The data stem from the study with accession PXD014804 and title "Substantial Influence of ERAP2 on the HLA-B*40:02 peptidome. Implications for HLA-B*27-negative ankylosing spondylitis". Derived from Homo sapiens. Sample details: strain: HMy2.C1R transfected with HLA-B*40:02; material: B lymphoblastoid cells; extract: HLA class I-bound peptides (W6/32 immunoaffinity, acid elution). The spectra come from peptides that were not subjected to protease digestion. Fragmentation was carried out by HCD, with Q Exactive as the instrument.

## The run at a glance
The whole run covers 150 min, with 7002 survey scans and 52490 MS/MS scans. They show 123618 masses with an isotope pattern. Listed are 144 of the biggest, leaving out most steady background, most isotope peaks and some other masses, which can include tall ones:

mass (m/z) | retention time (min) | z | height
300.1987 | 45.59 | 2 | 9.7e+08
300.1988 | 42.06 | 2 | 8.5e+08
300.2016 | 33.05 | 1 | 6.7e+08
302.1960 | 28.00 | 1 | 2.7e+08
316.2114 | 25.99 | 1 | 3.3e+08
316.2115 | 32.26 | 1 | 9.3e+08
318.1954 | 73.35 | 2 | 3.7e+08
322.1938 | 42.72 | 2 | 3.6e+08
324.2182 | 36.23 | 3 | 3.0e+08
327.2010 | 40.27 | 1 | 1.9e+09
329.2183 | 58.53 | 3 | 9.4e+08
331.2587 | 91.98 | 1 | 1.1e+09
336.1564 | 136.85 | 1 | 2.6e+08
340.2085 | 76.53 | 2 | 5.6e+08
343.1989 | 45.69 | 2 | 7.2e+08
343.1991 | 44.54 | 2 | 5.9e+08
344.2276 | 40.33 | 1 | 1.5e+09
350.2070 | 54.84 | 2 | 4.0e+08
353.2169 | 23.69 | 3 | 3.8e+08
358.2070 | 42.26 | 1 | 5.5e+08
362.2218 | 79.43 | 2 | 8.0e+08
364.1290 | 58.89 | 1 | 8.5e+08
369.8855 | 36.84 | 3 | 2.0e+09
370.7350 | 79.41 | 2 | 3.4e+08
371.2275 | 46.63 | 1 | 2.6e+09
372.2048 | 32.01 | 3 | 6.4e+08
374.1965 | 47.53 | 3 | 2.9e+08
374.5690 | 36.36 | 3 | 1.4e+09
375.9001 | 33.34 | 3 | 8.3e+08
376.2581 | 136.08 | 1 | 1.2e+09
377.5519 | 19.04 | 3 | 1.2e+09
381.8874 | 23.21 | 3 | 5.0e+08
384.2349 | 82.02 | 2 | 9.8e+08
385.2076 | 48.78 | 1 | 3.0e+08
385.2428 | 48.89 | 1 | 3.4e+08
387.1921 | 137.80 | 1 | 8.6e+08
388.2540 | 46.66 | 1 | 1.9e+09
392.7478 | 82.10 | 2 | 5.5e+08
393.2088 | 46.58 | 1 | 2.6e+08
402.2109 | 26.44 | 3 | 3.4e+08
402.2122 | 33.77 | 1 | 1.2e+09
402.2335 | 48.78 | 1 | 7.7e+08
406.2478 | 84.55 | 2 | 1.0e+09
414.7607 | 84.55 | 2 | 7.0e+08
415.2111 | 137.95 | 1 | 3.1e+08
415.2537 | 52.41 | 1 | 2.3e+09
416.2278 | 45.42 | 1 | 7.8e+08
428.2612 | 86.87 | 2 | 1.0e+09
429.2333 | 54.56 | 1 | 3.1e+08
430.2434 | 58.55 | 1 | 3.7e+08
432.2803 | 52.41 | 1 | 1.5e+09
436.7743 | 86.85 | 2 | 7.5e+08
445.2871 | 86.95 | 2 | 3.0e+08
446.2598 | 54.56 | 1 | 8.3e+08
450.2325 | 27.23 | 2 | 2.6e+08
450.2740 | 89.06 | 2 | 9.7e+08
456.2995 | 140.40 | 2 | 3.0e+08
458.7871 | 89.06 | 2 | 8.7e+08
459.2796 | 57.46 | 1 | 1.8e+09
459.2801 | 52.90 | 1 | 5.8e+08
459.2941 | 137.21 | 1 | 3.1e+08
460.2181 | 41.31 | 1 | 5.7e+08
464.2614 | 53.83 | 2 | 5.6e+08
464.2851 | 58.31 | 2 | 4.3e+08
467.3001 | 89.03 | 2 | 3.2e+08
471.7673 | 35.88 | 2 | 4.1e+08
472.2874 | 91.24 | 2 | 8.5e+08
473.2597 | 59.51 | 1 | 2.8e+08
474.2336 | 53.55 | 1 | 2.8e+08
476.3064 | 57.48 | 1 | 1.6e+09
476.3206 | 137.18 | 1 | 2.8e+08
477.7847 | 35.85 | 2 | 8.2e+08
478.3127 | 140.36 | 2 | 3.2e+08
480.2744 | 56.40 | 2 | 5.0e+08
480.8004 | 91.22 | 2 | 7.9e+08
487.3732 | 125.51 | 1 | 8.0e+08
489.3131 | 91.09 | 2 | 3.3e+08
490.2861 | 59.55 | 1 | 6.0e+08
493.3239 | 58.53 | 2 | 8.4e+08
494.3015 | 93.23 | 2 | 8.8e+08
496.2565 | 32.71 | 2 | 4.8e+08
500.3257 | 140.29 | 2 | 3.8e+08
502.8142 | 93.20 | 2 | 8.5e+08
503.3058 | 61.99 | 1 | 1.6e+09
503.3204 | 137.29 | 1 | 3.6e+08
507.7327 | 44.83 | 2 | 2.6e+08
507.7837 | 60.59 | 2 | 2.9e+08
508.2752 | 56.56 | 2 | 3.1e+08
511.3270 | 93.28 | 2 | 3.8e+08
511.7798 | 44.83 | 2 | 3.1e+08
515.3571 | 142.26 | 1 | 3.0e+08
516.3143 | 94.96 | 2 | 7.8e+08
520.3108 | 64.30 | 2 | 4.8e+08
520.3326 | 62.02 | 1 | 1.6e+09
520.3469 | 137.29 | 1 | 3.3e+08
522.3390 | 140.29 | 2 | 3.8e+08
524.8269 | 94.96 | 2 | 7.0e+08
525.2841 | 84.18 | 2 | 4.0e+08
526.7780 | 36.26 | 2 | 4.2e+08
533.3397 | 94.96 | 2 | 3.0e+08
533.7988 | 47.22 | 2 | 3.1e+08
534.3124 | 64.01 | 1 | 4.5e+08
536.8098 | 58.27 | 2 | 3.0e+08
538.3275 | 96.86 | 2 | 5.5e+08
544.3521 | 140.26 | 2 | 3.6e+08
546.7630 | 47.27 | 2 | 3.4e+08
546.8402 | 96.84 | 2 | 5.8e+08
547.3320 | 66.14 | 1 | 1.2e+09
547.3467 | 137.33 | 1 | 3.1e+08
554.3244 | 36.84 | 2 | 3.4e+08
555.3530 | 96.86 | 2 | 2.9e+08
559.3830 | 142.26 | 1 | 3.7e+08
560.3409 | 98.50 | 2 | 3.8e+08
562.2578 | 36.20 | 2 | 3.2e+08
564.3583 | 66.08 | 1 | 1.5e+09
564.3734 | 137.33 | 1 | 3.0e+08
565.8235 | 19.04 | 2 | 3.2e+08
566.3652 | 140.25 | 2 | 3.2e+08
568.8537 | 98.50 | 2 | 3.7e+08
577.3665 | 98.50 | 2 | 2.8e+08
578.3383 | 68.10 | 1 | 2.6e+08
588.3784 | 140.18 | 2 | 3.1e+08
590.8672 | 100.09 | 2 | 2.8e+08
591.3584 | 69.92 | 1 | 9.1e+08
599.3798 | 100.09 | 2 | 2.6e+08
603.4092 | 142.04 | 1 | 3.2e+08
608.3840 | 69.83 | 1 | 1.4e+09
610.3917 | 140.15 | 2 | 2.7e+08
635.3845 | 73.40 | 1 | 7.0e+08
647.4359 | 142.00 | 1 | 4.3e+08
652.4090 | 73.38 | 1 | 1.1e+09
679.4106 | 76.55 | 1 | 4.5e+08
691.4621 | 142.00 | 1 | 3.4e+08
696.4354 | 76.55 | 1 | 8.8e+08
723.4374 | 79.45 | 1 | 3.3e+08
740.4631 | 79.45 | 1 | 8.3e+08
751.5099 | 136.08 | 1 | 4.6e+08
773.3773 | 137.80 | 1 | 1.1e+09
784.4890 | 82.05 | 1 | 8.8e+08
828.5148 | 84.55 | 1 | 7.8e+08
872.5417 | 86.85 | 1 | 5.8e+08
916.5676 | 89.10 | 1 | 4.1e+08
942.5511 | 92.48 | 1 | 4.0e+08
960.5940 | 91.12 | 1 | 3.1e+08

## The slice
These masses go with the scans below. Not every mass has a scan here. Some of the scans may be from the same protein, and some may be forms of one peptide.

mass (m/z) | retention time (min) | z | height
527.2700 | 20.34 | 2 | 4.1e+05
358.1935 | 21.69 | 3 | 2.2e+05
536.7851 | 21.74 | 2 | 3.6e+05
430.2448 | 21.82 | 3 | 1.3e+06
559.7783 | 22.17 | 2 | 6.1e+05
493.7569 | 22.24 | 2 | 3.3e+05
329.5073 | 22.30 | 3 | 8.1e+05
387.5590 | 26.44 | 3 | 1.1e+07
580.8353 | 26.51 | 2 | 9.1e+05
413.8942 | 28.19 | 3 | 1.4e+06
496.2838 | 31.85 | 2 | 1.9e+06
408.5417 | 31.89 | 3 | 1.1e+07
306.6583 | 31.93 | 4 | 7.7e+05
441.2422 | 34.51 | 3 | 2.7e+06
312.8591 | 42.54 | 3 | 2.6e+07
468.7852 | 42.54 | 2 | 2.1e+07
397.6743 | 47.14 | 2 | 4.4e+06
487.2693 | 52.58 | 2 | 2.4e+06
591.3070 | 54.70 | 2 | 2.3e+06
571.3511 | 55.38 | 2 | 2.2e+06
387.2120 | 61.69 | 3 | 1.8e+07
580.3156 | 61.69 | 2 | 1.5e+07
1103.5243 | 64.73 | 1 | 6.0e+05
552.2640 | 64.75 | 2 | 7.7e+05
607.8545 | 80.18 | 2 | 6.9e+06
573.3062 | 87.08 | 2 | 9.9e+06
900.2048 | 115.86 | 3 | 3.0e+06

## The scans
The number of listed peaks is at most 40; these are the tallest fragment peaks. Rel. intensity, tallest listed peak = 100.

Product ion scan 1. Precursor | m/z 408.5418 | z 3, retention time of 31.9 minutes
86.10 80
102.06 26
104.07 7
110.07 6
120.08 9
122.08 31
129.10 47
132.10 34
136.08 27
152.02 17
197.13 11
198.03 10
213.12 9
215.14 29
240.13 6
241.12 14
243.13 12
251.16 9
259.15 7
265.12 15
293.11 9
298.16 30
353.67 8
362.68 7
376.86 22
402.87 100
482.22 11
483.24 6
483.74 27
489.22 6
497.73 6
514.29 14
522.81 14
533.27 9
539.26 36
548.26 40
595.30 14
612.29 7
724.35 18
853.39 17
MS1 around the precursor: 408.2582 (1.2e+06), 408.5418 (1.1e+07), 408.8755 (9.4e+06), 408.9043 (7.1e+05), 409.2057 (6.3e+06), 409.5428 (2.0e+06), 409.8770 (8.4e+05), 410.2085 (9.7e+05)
Proposed sequence: KELEEWYAR (99%)
Protein: Clathrin light chain A (CLTA, P09496)
Assigned peaks: prec-NH3^3 402.87, imm(L/I) 86.10, y8^2 548.26, y8-H2O^2 539.26, y4^2 298.16, internal EL-CO 215.14, imm(Y) 136.08, y7^2 483.74, imm(E) 102.06, y5 724.35, y6 853.39, y4 595.30, b2-NH3 241.12, internal EL 243.13, y5-H2O^2 353.67, b5-NH3 612.29, y5^2 362.68, b2-H2O 240.13, b4-NH3 483.24

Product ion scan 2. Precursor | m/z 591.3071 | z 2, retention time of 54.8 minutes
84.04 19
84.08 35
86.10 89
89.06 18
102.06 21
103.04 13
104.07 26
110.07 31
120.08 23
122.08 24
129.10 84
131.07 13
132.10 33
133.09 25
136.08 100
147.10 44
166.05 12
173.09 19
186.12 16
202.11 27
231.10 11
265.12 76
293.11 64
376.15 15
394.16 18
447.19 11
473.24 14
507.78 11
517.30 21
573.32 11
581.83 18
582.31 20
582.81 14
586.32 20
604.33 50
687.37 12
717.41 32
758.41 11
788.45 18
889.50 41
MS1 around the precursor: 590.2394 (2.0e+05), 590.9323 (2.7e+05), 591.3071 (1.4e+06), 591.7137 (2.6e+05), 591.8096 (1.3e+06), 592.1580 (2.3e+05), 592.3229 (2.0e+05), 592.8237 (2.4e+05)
Proposed sequence: YETALSGKEAL (99%)
Protein: CDK5 regulatory subunit-associated protein 2 (CDK5RAP2, Q96SN8)
Assigned peaks: imm(Y) 136.08, imm(L/I) 86.10, a2 265.12, b2 293.11, y6 604.33, y9 889.50, imm(K-NH3) 84.08, y1 132.10, y7 717.41, y5 517.30, imm(E) 102.06, y6-H2O 586.32, imm(E-H2O) 84.04, internal TA 173.09, y8 788.45, b3 394.16, internal GK 186.12, b3-H2O 376.15, b4-H2O 447.19, internal ET 231.10

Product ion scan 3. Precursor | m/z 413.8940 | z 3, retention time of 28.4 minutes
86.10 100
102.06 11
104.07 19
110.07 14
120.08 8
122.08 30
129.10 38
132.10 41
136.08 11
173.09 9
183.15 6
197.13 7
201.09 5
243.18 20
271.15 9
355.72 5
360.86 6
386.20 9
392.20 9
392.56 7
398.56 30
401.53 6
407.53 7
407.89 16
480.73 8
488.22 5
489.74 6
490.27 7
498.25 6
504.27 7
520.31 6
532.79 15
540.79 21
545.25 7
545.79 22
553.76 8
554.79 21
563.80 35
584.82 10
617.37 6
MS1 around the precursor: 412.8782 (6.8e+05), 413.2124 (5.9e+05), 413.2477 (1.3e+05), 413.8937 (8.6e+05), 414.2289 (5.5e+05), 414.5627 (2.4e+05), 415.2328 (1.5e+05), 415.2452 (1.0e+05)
Proposed sequence: unassigned

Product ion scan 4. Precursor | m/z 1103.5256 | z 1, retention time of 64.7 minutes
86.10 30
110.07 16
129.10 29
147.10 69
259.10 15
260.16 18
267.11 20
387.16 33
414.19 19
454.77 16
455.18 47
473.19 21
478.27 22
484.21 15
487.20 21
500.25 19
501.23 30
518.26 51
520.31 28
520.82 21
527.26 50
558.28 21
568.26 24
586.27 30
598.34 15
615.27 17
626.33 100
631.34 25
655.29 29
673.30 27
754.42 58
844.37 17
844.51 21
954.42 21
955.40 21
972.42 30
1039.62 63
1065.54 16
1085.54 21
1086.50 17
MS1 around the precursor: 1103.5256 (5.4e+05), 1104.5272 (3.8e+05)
Proposed sequence: EEVDLSGNQL (99%)
Protein: Protein NLRC5 (NLRC5, Q86WI3)
Assigned peaks: y5 518.26, internal SGNQ 387.16, imm(L/I) 86.10, b9 972.42, y5-NH3 501.23, b5 586.27, b6-H2O 655.29, b6 673.30, y6 631.34, b5-H2O 568.26, b9-H2O 954.42, b4 473.19, a5 558.28, b9-NH3 955.40, y5-H2O 500.25, y2 260.16, b8 844.37, prec-NH3 1086.50, b2 259.10

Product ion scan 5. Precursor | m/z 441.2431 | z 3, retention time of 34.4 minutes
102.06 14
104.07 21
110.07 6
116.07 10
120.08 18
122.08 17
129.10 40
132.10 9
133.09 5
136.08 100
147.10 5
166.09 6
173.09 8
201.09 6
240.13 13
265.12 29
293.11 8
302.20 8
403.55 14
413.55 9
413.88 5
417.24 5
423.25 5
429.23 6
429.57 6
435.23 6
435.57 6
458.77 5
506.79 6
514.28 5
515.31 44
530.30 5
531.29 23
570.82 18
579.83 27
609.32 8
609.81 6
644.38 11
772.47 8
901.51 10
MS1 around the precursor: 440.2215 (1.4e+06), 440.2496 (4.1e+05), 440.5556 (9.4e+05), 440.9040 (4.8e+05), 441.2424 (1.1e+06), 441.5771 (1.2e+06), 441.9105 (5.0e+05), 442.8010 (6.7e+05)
Proposed sequence: YEKEKLNERL (99%)
Protein: 60 kDa heat shock protein, mitochondrial (HSPD1, P10809)
Assigned peaks: imm(Y) 136.08, y8^2 515.31, a2 265.12, y9^2 579.83, y4 531.29, y9-H2O^2 570.82, imm(E) 102.06, y5 644.38, y7 901.51, y1 132.10, b2 293.11, y6 772.47, y8-NH3^2 506.79, prec-NH3^3 435.57, prec-H2O^3 435.23, y3 417.24

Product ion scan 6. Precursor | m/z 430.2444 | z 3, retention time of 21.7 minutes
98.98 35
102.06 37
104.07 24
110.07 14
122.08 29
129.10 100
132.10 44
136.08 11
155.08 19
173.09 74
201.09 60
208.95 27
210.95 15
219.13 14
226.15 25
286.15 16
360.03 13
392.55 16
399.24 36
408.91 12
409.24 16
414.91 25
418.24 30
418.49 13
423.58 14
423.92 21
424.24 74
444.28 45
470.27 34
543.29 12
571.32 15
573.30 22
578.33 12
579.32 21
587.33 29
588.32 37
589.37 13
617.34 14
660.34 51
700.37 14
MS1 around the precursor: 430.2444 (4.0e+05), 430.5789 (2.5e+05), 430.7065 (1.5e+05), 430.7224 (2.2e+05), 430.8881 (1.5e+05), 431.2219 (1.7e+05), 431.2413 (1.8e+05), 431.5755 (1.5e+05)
Proposed sequence: REIATEKKNSL (99%)
Protein: CDK5 regulatory subunit-associated protein 2 (CDK5RAP2, Q96SN8)
Assigned peaks: prec-H2O^3 424.24, y1 132.10, imm(E) 102.06, b3 399.24, b4 470.27, b10^2 579.32, b2 286.15, b5 571.32, y2 219.13, b6 700.37, y5 589.37

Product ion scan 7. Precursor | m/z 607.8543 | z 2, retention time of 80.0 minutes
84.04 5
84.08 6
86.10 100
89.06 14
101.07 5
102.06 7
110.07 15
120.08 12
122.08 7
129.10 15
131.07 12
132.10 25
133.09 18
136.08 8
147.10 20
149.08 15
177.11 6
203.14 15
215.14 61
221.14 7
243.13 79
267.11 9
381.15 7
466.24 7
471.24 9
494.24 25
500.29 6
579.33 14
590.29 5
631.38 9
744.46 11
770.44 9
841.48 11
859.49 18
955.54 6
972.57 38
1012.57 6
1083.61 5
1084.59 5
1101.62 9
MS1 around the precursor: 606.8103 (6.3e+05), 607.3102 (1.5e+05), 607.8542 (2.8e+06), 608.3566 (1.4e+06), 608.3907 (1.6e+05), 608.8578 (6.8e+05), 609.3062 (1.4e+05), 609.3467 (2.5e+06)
Proposed sequence: IELDLKATQAL (99%)
Protein: Eukaryotic initiation factor 4A-I (EIF4A1, P60842)
Assigned peaks: imm(L/I) 86.10, b2 243.13, a2 215.14, y9 972.57, y1 132.10, y8 859.49, y2 203.14, y8-H2O 841.48, y7 744.46, y6 631.38, b4 471.24, y10 1101.62, imm(E) 102.06, imm(K-NH3) 84.08, b9 1012.57, b10 1083.61, imm(Q) 101.07, imm(E-H2O) 84.04, y10-NH3 1084.59

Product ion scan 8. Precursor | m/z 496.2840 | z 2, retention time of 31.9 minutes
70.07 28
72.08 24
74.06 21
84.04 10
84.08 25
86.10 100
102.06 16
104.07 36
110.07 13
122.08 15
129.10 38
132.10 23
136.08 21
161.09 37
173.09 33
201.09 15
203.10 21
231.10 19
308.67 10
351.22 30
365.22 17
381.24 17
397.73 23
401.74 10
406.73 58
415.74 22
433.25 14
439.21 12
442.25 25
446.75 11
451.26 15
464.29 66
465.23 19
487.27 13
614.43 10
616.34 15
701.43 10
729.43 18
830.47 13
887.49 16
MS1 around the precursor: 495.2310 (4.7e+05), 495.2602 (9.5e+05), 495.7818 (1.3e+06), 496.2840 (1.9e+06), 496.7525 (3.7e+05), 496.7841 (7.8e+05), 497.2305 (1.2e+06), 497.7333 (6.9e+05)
Proposed sequence: TEM(ox)LKRVV (90%)
Protein: CXXC-type zinc finger protein 5 (CXXC5, Q7LFL8)
Assigned peaks: imm(L/I) 86.10, prec-CH4SO^2 464.29, imm(K-NH3) 84.08, imm(V) 72.08, a1 74.06, a2 203.10, b2 231.10, y6^2 381.24, imm(E) 102.06, prec-H2O^2 487.27, imm(E-H2O) 84.04, y5 614.43

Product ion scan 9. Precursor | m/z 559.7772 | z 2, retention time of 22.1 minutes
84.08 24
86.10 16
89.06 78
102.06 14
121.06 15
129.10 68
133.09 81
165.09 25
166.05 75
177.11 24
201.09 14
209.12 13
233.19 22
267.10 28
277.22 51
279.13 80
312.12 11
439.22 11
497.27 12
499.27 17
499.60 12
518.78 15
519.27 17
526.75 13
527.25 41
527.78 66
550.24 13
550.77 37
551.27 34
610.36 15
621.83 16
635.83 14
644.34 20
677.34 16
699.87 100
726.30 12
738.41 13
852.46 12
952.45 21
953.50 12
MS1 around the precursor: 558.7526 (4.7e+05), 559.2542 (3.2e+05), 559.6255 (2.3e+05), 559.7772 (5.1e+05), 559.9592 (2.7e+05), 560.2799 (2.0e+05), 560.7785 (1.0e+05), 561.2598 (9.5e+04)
Proposed sequence: (pyro)-QEKKLQNTM(ox) (99%)
Protein: CDK5 regulatory subunit-associated protein 2 (CDK5RAP2, Q96SN8)
Assigned peaks: y1 166.05, prec-H2O^2 550.77, prec-NH3^2 551.27, y2 267.10, imm(K-NH3) 84.08, imm(L/I) 86.10, b5 610.36, imm(E) 102.06, b6 738.41, b8 953.50, b4 497.27, b7 852.46

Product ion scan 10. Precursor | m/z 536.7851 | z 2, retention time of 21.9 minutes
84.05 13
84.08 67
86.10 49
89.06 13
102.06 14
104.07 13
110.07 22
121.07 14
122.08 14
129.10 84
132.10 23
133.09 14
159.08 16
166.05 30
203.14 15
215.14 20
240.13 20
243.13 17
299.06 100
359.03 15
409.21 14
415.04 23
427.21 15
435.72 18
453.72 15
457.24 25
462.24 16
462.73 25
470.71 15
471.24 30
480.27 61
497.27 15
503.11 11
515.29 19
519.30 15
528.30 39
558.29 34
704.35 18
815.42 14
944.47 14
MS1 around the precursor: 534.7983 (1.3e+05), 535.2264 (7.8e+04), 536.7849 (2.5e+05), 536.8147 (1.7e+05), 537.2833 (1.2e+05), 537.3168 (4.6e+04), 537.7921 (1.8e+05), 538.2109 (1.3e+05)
Proposed sequence: KEKEPGNSAL (99%)
Protein: Ninein (NIN, Q8N4C6)
Assigned peaks: imm(K-NH3) 84.08, imm(L/I) 86.10, y6 558.29, b9^2 471.24, b9-NH3^2 462.73, y1 132.10, b2-H2O 240.13, b4 515.29, b8^2 435.72, b9-H2O^2 462.24, y2 203.14, b8-NH3^2 427.21, b4-H2O 497.27, y9 944.47, y8 815.42, imm(E) 102.06, imm(E-H2O) 84.05

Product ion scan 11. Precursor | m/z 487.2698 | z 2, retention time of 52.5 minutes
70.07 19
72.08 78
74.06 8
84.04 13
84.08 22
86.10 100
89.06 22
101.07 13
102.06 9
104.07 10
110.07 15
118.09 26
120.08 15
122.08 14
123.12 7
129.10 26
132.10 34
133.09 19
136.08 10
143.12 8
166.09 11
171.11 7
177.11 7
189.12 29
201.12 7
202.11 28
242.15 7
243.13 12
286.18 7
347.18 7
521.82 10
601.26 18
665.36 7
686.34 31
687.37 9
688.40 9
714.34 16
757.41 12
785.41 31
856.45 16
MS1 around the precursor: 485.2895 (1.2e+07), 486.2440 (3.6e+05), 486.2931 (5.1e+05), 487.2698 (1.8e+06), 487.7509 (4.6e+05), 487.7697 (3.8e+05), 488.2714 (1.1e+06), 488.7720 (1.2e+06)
Proposed sequence: SERELAVAV (65%); alternatively another sequence or form (35%)
Protein: Peptidylprolyl isomerase domain and WD repeat-containing protein 1 (PPWD1, Q96BP3), if the peptide is right
Assigned peaks: imm(L/I) 86.10, imm(V) 72.08, b7 785.41, b6 686.34, y2 189.12, y1 118.09, b8 856.45, imm(E-H2O) 84.04, internal EL 243.13, imm(E) 102.06, internal AVA 242.15, y2-H2O 171.11

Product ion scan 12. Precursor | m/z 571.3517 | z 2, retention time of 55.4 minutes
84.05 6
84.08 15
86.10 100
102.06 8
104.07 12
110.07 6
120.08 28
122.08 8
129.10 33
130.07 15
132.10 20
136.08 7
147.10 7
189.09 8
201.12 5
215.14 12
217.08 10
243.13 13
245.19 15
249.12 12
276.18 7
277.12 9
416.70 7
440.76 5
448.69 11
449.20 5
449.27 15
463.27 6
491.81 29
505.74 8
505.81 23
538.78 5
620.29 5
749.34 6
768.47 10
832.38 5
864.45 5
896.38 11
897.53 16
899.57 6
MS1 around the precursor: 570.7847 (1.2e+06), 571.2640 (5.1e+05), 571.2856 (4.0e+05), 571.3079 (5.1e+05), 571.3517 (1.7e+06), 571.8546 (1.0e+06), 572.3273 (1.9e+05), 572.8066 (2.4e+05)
Proposed sequence: IEKRIQEII (85%); alternatively another sequence or form (15%)
Protein: 60 kDa heat shock protein, mitochondrial (HSPD1, P10809)
Assigned peaks: imm(L/I) 86.10, y1 132.10, imm(K-NH3) 84.08, y2 245.19, b2 243.13, a2 215.14, b6 768.47, imm(E) 102.06, y7 899.57, imm(E-H2O) 84.05

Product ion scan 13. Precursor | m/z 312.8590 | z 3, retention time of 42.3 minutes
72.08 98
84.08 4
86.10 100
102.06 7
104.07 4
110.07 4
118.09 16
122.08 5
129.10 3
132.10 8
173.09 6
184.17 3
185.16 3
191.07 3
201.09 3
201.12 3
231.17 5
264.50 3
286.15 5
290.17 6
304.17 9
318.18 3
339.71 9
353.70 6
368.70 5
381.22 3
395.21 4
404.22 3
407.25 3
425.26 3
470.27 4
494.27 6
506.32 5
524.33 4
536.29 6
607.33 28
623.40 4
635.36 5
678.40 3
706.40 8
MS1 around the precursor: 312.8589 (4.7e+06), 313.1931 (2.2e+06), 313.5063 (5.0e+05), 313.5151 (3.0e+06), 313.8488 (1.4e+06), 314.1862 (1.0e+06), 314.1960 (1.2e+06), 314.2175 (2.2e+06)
Proposed sequence: AEIRHVLV (99%)
Protein: Myosin light polypeptide 6 (MYL6, P60660)
Assigned peaks: imm(L/I) 86.10, imm(V) 72.08, b5 607.33, y1 118.09, b5^2 304.17, b6 706.40, imm(E) 102.06, internal EIRH 536.29, b6^2 353.70, a2 173.09, internal IRHV 506.32, y2 231.17, b4 470.27, imm(H) 110.07, y5 623.40, b2 201.09, a6 678.40, internal IRH 407.25

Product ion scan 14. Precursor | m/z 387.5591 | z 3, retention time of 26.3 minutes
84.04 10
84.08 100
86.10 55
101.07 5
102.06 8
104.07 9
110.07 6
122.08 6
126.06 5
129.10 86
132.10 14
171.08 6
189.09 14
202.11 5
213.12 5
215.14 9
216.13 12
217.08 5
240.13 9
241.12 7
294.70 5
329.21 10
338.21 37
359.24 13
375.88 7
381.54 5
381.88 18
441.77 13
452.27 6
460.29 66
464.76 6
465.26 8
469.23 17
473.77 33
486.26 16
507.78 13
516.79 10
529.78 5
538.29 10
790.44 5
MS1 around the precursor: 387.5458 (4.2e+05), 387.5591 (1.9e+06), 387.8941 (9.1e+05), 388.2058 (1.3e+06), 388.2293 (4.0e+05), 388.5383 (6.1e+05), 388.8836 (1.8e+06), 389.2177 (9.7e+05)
Proposed sequence: KELDSKTIRA (99%)
Protein: Double-strand-break repair protein rad21 homolog (RAD21, O60216)
Assigned peaks: imm(K-NH3) 84.08, y4 460.29, imm(L/I) 86.10, y6^2 338.21, prec-NH3^3 381.88, b4-NH3 469.23, b4 486.26, y3 359.24, y9-H2O^2 507.78, internal SK 216.13, y9^2 516.79, imm(E-H2O) 84.04, y6-H2O^2 329.21, internal TI 215.14, b2-H2O 240.13, imm(E) 102.06, b2-NH3 241.12, y8^2 452.27, y7 790.44, y5^2 294.70

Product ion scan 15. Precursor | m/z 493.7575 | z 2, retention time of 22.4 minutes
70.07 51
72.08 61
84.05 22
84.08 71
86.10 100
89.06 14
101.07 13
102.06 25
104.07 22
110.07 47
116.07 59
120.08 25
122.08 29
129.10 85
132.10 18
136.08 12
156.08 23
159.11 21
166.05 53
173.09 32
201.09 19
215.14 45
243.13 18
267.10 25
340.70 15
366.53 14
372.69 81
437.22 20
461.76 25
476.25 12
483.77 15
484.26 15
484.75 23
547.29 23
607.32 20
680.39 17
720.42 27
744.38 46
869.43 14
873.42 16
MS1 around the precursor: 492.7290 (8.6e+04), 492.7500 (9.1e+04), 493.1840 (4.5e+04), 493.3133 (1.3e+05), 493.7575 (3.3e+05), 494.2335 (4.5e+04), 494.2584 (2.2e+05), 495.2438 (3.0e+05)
Proposed sequence: LEHRIATM(ox) (99%)
Protein: Ninein (NIN, Q8N4C6)
Assigned peaks: imm(L/I) 86.10, y6^2 372.69, y1 166.05, imm(H) 110.07, y6 744.38, a2 215.14, internal AT 173.09, b6 720.42, imm(E) 102.06, prec-CH4SO^2 461.76, y2 267.10, prec-H2O^2 484.75, imm(E-H2O) 84.05, y5 607.32, y7^2 437.22, b2 243.13, y7 873.42, y6-CH4SO^2 340.70

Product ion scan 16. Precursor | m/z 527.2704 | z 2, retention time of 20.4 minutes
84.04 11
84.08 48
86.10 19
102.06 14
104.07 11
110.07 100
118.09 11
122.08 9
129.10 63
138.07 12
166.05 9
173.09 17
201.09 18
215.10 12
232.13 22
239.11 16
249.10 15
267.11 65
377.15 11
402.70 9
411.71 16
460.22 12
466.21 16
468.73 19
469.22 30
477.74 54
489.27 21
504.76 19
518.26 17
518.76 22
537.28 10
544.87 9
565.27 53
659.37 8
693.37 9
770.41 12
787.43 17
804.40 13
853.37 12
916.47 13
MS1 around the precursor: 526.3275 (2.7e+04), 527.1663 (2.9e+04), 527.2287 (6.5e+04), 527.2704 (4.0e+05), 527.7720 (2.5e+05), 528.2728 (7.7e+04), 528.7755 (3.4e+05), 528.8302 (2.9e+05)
Proposed sequence: HEQAVKENV (99%)
Protein: Ninein (NIN, Q8N4C6)
Assigned peaks: imm(H) 110.07, b2 267.11, b5 565.27, imm(K-NH3) 84.08, y2 232.13, prec-NH3^2 518.76, y4 489.27, b8^2 468.73, prec-H2O^2 518.26, y7 787.43, a2 239.11, b4 466.21, b7^2 411.71, b2-H2O 249.10, imm(E) 102.06, y8 916.47, b7-H2O 804.40, y7-NH3 770.41, b8-NH3^2 460.22, y2-NH3 215.10, imm(E-H2O) 84.04, y1 118.09, b3-H2O 377.15, a5 537.28, b7-H2O^2 402.70, b6 693.37, y6 659.37

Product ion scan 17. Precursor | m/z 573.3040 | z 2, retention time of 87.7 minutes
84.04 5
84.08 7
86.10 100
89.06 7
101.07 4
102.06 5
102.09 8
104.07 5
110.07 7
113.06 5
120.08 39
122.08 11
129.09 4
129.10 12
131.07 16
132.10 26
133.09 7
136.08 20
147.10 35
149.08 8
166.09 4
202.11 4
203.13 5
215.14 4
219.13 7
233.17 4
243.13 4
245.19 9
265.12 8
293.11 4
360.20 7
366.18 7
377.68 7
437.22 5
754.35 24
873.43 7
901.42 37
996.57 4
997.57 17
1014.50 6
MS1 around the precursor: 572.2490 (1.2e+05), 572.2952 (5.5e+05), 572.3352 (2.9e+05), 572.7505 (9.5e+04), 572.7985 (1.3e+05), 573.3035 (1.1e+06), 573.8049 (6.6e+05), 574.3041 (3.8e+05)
Proposed sequence: VEHPYQFLL (95%)
Protein: Cyclin-K (CCNK, O75909)
Assigned peaks: imm(L/I) 86.10, imm(F) 120.08, b7 901.42, y1 132.10, b6 754.35, imm(Y) 136.08, y2 245.19, imm(H) 110.07, b3 366.18, a7 873.43, b6^2 377.68, b8 1014.50, imm(E) 102.06, imm(E-H2O) 84.04, imm(Q) 101.07

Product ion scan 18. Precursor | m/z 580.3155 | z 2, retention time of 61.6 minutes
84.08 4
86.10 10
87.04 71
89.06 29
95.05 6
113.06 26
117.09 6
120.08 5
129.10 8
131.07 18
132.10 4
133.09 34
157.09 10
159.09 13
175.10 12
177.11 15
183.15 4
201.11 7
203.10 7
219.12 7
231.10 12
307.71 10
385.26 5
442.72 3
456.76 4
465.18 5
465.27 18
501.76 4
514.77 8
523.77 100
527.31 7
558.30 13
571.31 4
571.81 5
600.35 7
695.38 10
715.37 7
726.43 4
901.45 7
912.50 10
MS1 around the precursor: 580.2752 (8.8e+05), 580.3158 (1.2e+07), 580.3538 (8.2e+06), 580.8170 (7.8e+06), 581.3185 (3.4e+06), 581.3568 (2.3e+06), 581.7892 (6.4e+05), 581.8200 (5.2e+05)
Proposed sequence: TEWERVARL (90%)
Protein: Clathrin light chain A (CLTA, P09496)
Assigned peaks: y7^2 465.27, imm(W) 159.09, b2 231.10, imm(L/I) 86.10, y7-NH3 912.50, y5^2 307.71, b8^2 514.77, a2 203.10, prec-NH3^2 571.81, prec-H2O^2 571.31, y6-NH3 726.43, y7-NH3^2 456.76, y1 132.10

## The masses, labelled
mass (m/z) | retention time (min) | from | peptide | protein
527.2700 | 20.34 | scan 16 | HEQAVKENV | NIN
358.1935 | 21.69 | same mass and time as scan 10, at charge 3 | KEKEPGNSAL | NIN
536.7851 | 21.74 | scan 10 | KEKEPGNSAL | NIN
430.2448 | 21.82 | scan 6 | REIATEKKNSL | CDK5RAP2
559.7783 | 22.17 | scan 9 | (pyro)-QEKKLQNTM(ox) | CDK5RAP2
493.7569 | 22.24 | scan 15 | LEHRIATM(ox) | NIN
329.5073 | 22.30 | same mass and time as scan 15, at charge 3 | LEHRIATM(ox) | NIN
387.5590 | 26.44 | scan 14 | KELDSKTIRA | RAD21
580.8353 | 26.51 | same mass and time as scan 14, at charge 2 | KELDSKTIRA | RAD21
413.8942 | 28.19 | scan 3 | unknown | -
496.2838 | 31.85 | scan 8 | TEM(ox)LKRVV | CXXC5
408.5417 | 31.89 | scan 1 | KELEEWYAR | CLTA
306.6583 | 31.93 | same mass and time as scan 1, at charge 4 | KELEEWYAR | CLTA
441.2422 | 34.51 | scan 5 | YEKEKLNERL | HSPD1
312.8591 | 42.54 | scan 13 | AEIRHVLV | MYL6
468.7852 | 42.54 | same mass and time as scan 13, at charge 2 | AEIRHVLV | MYL6
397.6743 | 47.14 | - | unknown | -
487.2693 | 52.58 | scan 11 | SERELAVAV (uncertain) | PPWD1, if the peptide is right
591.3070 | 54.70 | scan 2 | YETALSGKEAL | CDK5RAP2
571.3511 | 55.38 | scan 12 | IEKRIQEII | HSPD1
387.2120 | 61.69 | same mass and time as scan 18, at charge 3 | TEWERVARL | CLTA
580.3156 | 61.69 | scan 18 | TEWERVARL | CLTA
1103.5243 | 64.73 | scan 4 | EEVDLSGNQL | NLRC5
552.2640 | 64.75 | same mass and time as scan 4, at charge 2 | EEVDLSGNQL | NLRC5
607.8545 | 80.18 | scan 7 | IELDLKATQAL | EIF4A1
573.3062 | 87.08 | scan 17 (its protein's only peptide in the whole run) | VEHPYQFLL | CCNK (rests on one peptide)
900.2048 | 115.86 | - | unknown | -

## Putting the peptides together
- Scans 1 and 18: 2 peptides of Clathrin light chain A (CLTA, P09496). These scans cover residues 141-149 and 209-217 of its 248 residues.
- Scans 2, 6 and 9: 3 peptides of CDK5 regulatory subunit-associated protein 2 (CDK5RAP2, Q96SN8). These scans cover residues 304-314, 369-379 and 1835-1843 of its 1893 residues.
- Scans 5 and 12: 2 peptides of 60 kDa heat shock protein, mitochondrial (HSPD1, P10809). These scans cover residues 367-375 and 385-394 of its 573 residues.
- Scans 10, 15 and 16: 3 peptides of Ninein (NIN, Q8N4C6). These scans cover residues 1074-1082, 1621-1630 and 1736-1743 of its 2090 residues.